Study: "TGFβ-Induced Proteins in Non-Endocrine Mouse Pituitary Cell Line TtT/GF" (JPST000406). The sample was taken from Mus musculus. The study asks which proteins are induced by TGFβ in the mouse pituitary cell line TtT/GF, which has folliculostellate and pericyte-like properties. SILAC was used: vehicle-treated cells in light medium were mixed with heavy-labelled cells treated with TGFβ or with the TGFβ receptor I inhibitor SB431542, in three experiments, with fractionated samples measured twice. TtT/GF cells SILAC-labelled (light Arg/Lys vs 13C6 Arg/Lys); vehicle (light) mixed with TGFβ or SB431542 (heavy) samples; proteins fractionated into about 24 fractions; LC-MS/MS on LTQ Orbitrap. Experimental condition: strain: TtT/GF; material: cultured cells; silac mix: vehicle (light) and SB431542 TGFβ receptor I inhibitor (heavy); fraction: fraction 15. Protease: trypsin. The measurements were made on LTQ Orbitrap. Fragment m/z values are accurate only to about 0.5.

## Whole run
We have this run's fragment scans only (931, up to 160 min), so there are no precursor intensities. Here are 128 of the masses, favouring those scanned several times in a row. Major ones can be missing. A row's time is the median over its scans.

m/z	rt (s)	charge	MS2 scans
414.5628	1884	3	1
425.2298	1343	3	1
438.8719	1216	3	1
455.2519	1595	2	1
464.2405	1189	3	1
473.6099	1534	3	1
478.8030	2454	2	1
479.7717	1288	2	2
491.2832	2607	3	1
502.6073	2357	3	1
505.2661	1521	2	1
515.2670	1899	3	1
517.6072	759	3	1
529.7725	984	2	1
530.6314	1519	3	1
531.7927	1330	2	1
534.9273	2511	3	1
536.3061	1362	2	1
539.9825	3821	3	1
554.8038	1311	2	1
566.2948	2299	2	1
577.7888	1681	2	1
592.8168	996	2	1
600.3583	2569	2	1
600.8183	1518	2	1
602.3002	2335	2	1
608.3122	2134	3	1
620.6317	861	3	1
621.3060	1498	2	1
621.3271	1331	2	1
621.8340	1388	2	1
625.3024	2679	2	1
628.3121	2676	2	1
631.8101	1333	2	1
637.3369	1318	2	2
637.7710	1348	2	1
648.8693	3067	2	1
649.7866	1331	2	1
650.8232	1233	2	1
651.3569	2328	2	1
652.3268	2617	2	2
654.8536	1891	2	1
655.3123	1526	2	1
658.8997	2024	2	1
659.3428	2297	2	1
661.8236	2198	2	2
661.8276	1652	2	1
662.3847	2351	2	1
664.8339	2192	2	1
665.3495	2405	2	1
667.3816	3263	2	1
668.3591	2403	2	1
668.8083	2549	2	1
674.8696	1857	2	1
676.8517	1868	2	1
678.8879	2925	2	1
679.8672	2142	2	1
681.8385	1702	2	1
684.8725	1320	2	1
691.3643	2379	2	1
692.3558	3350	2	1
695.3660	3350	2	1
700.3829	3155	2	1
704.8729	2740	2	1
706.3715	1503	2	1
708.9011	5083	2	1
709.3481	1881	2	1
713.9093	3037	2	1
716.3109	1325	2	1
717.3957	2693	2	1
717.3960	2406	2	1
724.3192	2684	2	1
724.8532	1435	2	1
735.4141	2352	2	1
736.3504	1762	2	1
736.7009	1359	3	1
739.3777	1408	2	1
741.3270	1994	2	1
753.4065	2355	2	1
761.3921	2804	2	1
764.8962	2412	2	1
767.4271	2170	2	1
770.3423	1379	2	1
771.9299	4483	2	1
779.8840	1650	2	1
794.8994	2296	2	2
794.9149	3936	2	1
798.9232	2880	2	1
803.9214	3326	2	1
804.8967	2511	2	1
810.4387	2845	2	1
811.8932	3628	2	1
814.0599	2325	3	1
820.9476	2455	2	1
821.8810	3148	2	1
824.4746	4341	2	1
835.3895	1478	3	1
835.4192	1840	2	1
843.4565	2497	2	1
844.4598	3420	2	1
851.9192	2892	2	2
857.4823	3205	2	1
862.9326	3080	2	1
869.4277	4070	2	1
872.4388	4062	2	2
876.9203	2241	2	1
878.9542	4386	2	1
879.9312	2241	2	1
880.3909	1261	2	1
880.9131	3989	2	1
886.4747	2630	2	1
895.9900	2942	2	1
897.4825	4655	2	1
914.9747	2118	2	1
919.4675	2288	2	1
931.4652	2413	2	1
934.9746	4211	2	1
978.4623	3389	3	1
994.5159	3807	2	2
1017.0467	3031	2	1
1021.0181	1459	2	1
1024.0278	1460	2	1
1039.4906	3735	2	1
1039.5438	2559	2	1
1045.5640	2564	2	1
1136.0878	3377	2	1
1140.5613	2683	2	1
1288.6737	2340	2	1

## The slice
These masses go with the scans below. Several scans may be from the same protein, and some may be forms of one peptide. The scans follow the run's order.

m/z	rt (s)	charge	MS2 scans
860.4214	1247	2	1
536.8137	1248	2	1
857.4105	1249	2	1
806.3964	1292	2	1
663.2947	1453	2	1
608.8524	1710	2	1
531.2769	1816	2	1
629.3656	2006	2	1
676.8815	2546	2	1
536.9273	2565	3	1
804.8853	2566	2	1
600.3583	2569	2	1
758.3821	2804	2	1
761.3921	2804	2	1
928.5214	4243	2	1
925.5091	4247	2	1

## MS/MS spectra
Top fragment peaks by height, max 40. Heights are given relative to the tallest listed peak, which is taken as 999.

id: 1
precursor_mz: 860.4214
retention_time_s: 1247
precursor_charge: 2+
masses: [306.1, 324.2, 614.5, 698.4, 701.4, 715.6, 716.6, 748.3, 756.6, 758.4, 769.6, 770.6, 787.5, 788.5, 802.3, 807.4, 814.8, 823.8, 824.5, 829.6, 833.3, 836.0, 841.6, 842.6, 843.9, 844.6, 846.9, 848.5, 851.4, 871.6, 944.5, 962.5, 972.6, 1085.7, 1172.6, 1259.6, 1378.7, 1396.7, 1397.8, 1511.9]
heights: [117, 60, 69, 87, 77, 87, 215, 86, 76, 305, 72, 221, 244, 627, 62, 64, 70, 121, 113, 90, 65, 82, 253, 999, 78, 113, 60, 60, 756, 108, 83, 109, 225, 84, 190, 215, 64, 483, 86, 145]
Peptide matches:
1. HADHSSLTLGSGSSTTR(+6) (confidence 99%)
Assignments: [(306.1, "b(3)-H2O"), (324.2, "b(3)"), (614.5, "y(6)"), (701.4, "y(7)"), (748.3, "b(7)"), (756.6, "y(15)^2"), (758.4, "y(8)"), (770.6, "b(16)^2"), (851.4, "parent-H2O^2"), (871.6, "y(9)"), (944.5, "b(9)-H2O"), (962.5, "b(9)"), (972.6, "y(10)"), (1085.7, "y(11)"), (1172.6, "y(12)"), (1259.6, "y(13)"), (1378.7, "y(14)-H2O"), (1396.7, "y(14)"), (1397.8, "y(14) iso1"), (1511.9, "y(15)")]

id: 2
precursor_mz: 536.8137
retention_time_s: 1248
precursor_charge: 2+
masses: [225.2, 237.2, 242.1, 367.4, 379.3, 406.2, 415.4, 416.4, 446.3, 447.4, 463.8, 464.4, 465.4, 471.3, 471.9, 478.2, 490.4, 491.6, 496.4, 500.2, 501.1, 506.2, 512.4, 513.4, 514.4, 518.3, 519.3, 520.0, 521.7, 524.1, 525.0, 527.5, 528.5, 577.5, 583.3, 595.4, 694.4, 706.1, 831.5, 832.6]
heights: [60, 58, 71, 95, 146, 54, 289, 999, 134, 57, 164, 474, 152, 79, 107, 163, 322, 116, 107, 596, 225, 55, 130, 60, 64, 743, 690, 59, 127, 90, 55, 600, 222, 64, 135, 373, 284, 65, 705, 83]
Peptide matches:
1. IQHVVESVR(+6) (confidence 99%)
Assignments: [(225.2, "b(2)-NH3"), (242.1, "b(2)"), (367.4, "y(3)"), (379.3, "b(3)"), (416.4, "y(7)^2"), (478.2, "b(4)"), (496.4, "y(4)"), (527.5, "parent-H2O^2"), (577.5, "b(5)"), (595.4, "y(5)"), (694.4, "y(6)"), (831.5, "y(7)"), (832.6, "y(7) iso1")]

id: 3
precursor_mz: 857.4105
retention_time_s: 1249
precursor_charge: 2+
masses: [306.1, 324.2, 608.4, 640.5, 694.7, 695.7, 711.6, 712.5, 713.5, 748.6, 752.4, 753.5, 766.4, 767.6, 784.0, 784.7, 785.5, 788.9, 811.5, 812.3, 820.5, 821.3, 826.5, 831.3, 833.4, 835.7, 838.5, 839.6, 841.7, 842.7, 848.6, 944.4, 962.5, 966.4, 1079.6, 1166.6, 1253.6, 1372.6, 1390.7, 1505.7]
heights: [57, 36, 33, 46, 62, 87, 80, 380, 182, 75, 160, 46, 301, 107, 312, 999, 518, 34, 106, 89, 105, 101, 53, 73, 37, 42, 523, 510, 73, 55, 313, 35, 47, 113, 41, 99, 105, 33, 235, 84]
Relative to scan 1, this peptide measures about 6.02 Da lighter. The peaks in common include scan 1's b(3) and b(9). Shifted by that mass: scan 1's y(6) to 608.4, y(8) to 752.4, y(10) to 966.4, y(11) to 1079.6, y(12) to 1166.6.
Peptide matches:
1. HADHSSLTLGSGSSTTR (confidence 99%)
Assignments: [(306.1, "b(3)-H2O"), (324.2, "b(3)"), (608.4, "y(6)"), (695.7, "y(14)^2"), (752.4, "y(8)"), (788.9, "y(16)^2"), (831.3, "b(8)-H2O"), (848.6, "parent-H2O^2"), (944.4, "b(9)-H2O"), (962.5, "b(9)"), (966.4, "y(10)"), (1079.6, "y(11)"), (1166.6, "y(12)"), (1253.6, "y(13)"), (1372.6, "y(14)-H2O"), (1390.7, "y(14)"), (1505.7, "y(15)")]

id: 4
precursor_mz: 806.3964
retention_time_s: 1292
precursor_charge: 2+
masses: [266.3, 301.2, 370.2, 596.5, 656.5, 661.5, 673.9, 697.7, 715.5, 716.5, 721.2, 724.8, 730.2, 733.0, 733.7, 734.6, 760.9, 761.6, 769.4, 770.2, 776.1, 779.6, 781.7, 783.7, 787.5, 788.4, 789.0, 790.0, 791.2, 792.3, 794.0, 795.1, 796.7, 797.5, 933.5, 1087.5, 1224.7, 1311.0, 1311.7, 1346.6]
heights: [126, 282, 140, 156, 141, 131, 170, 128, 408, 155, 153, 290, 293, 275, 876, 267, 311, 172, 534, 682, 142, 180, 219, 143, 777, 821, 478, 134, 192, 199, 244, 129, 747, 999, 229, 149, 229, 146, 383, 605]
Peptide matches:
1. YHSQYHTVAGSDIK(+6) (confidence 99%)
Assignments: [(266.3, "y(2)"), (301.2, "b(2)"), (370.2, "b(3)-H2O"), (596.5, "y(6)"), (656.5, "y(12)^2"), (673.9, "b(12)^2"), (724.8, "y(13)^2"), (788.4, "a(6)"), (797.5, "parent-H2O^2"), (933.5, "y(9)"), (1087.5, "b(9)"), (1224.7, "y(11)"), (1311.7, "y(12)"), (1346.6, "b(12)")]

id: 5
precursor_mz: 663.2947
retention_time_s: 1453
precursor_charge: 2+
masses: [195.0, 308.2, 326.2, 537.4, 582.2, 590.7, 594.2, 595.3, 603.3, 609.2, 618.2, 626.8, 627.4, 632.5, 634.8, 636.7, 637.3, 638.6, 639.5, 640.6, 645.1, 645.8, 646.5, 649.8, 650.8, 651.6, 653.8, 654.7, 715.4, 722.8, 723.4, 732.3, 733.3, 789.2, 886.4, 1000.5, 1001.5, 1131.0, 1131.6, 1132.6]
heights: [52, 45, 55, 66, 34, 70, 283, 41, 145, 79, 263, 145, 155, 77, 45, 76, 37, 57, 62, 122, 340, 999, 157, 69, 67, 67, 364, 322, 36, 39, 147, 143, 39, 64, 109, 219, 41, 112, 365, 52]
Peptide matches:
1. GHMNYEGPGMAR(+6) (confidence 99%)
Assignments: [(195.0, "b(2)"), (308.2, "b(3)-H2O"), (326.2, "b(3)"), (537.4, "y(5)"), (594.2, "y(6)"), (595.3, "y(6) iso1"), (603.3, "b(5)"), (634.8, "y(11)^2"), (653.8, "parent-H2O^2"), (715.4, "b(6)-NH3"), (723.4, "y(7)"), (732.3, "b(6)"), (733.3, "b(6) iso1"), (789.2, "b(7)"), (886.4, "b(8) or y(8)"), (1000.5, "y(9)"), (1001.5, "y(9) iso1"), (1131.6, "y(10)"), (1132.6, "y(10) iso1")]

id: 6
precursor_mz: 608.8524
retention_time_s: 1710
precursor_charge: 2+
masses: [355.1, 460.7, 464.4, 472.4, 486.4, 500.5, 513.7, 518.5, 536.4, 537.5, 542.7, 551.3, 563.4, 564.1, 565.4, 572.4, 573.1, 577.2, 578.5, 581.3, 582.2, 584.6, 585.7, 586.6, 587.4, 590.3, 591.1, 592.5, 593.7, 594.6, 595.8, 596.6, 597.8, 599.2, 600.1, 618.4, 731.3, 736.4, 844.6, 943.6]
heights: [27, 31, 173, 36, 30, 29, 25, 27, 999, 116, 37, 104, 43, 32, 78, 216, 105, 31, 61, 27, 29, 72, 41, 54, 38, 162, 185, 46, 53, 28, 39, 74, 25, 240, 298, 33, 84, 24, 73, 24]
Peptide matches:
1. DGTVIIHTVQK(+6) (confidence 99%)
Assignments: [(355.1, "b(4)-H2O"), (486.4, "b(5)"), (551.3, "y(10)^2"), (581.3, "b(6)-H2O"), (599.2, "b(6)"), (600.1, "parent-H2O^2"), (731.3, "y(6)"), (736.4, "b(7)"), (844.6, "y(7)"), (943.6, "y(8)")]

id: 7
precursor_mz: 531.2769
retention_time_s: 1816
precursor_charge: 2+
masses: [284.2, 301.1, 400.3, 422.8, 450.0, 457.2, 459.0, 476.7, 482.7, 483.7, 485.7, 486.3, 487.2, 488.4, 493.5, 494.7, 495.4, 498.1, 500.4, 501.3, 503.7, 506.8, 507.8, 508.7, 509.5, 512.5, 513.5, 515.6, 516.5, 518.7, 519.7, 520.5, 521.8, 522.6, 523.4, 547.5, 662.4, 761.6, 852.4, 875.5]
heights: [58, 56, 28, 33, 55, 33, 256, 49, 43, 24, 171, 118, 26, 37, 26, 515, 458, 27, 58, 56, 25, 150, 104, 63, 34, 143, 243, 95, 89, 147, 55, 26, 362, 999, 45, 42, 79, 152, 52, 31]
Peptide matches:
1. WNVDSIHGK(+6) (confidence 99%)
Assignments: [(284.2, "b(2)-NH3"), (301.1, "b(2)"), (400.3, "b(3)"), (522.6, "parent-H2O^2"), (547.5, "y(5)"), (662.4, "y(6)"), (761.6, "y(7)"), (852.4, "b(7)"), (875.5, "y(8)")]

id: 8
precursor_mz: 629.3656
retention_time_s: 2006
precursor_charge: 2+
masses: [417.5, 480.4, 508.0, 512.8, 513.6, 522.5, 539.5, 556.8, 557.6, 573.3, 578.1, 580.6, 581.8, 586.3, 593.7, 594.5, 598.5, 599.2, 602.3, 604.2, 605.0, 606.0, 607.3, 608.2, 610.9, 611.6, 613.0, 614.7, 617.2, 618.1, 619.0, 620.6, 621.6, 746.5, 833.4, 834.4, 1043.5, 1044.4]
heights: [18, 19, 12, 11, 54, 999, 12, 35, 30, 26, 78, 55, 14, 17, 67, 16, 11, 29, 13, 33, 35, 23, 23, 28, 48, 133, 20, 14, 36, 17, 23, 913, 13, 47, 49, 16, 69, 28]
Peptide matches:
1. LTPLSHEVISR(+6) (confidence 95%)
Assignments: [(522.5, "y(9)^2"), (620.6, "parent-H2O^2"), (746.5, "y(6)"), (833.4, "y(7)"), (834.4, "y(7) iso1"), (1043.5, "y(9)"), (1044.4, "y(9) iso1")]

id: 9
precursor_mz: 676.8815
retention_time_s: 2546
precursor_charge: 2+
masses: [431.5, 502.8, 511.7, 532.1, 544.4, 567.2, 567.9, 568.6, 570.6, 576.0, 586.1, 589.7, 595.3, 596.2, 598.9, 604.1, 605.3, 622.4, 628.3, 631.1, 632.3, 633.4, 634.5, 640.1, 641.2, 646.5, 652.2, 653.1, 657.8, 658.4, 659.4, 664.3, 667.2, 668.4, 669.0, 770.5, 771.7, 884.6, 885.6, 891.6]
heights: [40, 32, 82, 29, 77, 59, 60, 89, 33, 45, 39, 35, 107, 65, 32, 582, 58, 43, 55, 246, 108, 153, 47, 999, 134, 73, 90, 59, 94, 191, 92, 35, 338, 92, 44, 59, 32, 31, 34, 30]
Peptide matches:
1. MAEHNLLLHLR(+6) (confidence 99%)
Assignments: [(431.5, "y(3)"), (511.7, "y(8)^2"), (544.4, "y(4)"), (770.5, "y(6)"), (771.7, "y(6) iso1"), (884.6, "y(7)")]

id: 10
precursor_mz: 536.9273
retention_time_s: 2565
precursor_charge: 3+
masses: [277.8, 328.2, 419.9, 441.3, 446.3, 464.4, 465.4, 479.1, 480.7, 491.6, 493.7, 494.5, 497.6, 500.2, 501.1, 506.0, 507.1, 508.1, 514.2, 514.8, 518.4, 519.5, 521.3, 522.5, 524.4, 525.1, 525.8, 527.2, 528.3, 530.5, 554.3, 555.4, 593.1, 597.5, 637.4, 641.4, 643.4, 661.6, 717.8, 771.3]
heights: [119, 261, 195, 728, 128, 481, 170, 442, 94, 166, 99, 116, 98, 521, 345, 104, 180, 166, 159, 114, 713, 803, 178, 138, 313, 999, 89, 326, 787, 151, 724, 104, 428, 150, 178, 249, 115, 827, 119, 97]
Peptide matches:
1. SSIHNFMTHPEFR(+6) (confidence 65%)
Assignments: [(277.8, "y(4)^2"), (328.2, "y(2)"), (441.3, "y(10)^3"), (479.1, "y(11)^3"), (521.3, "b(5)-H2O"), (528.3, "b(9)^2"), (554.3, "y(4)"), (555.4, "y(4) iso1"), (593.1, "y(9)^2"), (641.4, "b(11)^2"), (661.6, "y(10)^2"), (717.8, "y(11)^2")]

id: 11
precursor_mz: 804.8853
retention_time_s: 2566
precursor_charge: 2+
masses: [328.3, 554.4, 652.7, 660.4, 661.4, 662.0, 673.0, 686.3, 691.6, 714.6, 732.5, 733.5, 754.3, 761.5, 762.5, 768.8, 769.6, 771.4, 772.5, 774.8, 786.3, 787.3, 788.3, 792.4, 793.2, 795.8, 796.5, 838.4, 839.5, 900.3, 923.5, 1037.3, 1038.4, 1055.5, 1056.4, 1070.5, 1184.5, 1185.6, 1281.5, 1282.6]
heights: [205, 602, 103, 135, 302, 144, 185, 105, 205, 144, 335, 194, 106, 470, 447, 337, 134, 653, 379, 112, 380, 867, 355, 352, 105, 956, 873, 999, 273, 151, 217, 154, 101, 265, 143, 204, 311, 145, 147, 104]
Peptide matches:
1. SSIHNFMTHPEFR(+6) (confidence 99%)
Assignments: [(328.3, "y(2)"), (554.4, "y(4)"), (661.4, "y(10)^2"), (686.3, "b(6)"), (691.6, "y(5)"), (761.5, "y(12)^2"), (792.4, "y(6)"), (793.2, "y(6) iso1"), (795.8, "parent-H2O^2"), (900.3, "b(8)-H2O"), (923.5, "y(7)"), (1037.3, "b(9)-H2O"), (1038.4, "b(9)-H2O iso1"), (1055.5, "b(9)"), (1056.4, "b(9) iso1"), (1070.5, "y(8)"), (1184.5, "y(9)"), (1185.6, "y(9) iso1"), (1281.5, "b(11)"), (1282.6, "b(11) iso1")]

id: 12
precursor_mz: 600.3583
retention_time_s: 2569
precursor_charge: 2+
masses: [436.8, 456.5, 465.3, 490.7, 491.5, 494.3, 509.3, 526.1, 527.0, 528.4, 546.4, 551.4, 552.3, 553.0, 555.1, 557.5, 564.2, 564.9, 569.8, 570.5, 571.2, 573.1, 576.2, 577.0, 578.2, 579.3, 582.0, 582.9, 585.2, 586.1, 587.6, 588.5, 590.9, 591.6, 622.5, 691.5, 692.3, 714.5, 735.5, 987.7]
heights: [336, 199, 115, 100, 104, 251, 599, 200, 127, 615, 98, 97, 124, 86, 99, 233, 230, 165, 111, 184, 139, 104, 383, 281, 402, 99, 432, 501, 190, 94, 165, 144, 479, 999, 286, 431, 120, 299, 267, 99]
Peptide matches:
1. VLDHLIPGTTK(+6) (confidence 99%)
Assignments: [(436.8, "y(8)^2"), (465.3, "b(4)"), (494.3, "y(9)^2"), (509.3, "y(5)"), (591.6, "parent-H2O^2"), (622.5, "y(6)"), (691.5, "b(6)"), (692.3, "b(6) iso1"), (735.5, "y(7)"), (987.7, "y(9)")]

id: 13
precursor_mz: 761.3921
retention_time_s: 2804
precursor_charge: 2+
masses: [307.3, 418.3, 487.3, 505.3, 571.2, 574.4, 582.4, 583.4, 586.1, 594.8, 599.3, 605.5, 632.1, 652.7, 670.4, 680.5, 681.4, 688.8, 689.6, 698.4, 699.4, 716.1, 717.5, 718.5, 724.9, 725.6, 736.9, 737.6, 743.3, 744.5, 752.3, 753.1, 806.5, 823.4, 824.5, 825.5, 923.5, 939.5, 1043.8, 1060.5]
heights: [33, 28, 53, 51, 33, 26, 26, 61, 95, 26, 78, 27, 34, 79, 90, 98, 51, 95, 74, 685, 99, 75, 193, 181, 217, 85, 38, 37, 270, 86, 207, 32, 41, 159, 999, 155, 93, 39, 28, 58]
Peptide matches:
1. FADQHVPGSPFSVK(+6) (confidence 99%)
Assignments: [(571.2, "a(5)"), (582.4, "b(5)-NH3"), (583.4, "y(5)"), (594.8, "y(11)^2"), (599.3, "b(5)"), (670.4, "y(6)"), (680.5, "b(6)-H2O"), (698.4, "b(6)"), (699.4, "b(6) iso1"), (752.3, "parent-H2O^2"), (806.5, "y(8)-H2O"), (824.5, "y(8)"), (825.5, "y(8) iso1"), (923.5, "y(9)"), (939.5, "b(9)"), (1060.5, "y(10)")]

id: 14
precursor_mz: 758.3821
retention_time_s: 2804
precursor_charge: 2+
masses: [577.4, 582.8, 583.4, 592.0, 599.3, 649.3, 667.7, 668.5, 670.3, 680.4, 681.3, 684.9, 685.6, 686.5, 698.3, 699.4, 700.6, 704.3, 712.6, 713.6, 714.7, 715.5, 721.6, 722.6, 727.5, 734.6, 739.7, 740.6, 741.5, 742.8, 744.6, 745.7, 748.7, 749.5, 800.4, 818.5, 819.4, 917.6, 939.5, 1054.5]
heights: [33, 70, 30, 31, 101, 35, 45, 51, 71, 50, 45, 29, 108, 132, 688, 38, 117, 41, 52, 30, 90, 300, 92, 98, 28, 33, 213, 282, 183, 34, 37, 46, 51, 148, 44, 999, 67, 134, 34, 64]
Compared with scan 13, the neutral mass is about 6.02 Da lighter. Recurring here: scan 13's b(5), b(6) and b(9). Moved by the same mass: that scan's y(5) to 577.4, y(8) to 818.5, y(9) to 917.6, y(10) to 1054.5.
Peptide matches:
1. FADQHVPGSPFSVK (confidence 99%)
Assignments: [(577.4, "y(5)"), (599.3, "b(5)"), (670.3, "a(6)"), (680.4, "b(6)-H2O"), (684.9, "y(13)^2"), (698.3, "b(6)"), (699.4, "b(6) iso1"), (704.3, "y(7)-NH3"), (749.5, "parent-H2O^2"), (800.4, "y(8)-H2O"), (818.5, "y(8)"), (819.4, "y(8) iso1"), (917.6, "y(9)"), (939.5, "b(9)"), (1054.5, "y(10)")]

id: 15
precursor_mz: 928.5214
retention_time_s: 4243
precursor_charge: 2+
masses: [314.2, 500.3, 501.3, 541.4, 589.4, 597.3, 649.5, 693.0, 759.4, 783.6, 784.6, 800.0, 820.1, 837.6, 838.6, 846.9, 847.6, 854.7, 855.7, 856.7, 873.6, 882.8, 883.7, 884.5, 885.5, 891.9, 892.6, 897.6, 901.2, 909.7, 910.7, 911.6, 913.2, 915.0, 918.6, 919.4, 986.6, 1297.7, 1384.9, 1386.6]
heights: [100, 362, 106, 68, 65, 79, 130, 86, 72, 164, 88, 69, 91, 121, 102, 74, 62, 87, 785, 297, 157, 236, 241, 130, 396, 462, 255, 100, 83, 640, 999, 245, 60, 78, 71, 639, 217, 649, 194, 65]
Peptide matches:
1. EQTLSPTIINGLHSIAR(+6) (confidence 99%)
Assignments: [(589.4, "y(5)"), (649.5, "y(12)^2"), (693.0, "y(13)^2"), (759.4, "y(7)"), (800.0, "y(15)^2"), (873.6, "y(8)"), (919.4, "parent-H2O^2"), (986.6, "y(9)"), (1297.7, "y(12)"), (1384.9, "y(13)"), (1386.6, "b(13)-H2O")]

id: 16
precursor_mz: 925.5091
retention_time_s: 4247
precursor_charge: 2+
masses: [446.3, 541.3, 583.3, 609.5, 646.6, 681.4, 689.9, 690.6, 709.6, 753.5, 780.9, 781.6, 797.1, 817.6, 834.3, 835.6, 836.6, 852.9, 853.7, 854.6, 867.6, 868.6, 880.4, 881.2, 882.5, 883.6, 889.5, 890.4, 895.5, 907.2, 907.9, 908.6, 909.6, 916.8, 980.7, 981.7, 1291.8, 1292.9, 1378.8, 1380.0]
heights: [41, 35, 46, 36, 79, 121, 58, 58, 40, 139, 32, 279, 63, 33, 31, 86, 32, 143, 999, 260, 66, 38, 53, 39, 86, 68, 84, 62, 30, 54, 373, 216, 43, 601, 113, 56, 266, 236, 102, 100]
Compared with scan 15, this peptide measures about 6.02 Da lighter. Shifted by that mass: scan 15's y(5) to 583.3, y(7) to 753.5, y(8) to 867.6, y(9) to 980.7, y(12) to 1291.8.
Peptide matches:
1. EQTLSPTIINGLHSIAR (confidence 99%)
Assignments: [(446.3, "y(4)"), (541.3, "b(5)-H2O"), (583.3, "y(5)"), (646.6, "y(12)^2"), (689.9, "y(13)^2"), (753.5, "y(7)"), (797.1, "y(15)^2"), (867.6, "y(8)"), (868.6, "y(8) iso1"), (916.8, "parent-H2O^2"), (980.7, "y(9)"), (981.7, "y(9) iso1"), (1291.8, "y(12)"), (1292.9, "y(12) iso1"), (1378.8, "y(13)"), (1380.0, "y(13) iso1")]

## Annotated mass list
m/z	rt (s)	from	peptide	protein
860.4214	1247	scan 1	HADHSSLTLGSGSSTTR(+6)	Huwe1
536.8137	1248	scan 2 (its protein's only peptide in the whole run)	IQHVVESVR(+6)	Golgb1 (rests on one peptide)
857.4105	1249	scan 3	HADHSSLTLGSGSSTTR	Huwe1
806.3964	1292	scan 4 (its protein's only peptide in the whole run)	YHSQYHTVAGSDIK(+6)	Pi4ka (rests on one peptide)
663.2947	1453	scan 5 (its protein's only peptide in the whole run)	GHMNYEGPGMAR(+6)	Wnk1 (rests on one peptide)
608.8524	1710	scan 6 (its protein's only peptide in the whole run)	DGTVIIHTVQK(+6)	Nbeal1 (rests on one peptide)
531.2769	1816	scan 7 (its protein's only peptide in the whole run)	WNVDSIHGK(+6)	Parvb (rests on one peptide)
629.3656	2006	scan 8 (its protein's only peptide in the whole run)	LTPLSHEVISR(+6)	Eif2s3x (rests on one peptide)
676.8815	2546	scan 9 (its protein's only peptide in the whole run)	MAEHNLLLHLR(+6)	Lactb2 (rests on one peptide)
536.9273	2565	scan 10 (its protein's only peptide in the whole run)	SSIHNFMTHPEFR(+6) (uncertain)	Atp2b1, if the peptide is right (rests on one peptide)
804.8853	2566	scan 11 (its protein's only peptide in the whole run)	SSIHNFMTHPEFR(+6)	Atp2b1 (rests on one peptide)
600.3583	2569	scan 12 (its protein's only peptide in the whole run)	VLDHLIPGTTK(+6)	Mpv17 (rests on one peptide)
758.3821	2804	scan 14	FADQHVPGSPFSVK	Flna
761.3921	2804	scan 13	FADQHVPGSPFSVK(+6)	Flna
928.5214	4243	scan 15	EQTLSPTIINGLHSIAR(+6)	Sec31a
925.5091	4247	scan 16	EQTLSPTIINGLHSIAR	Sec31a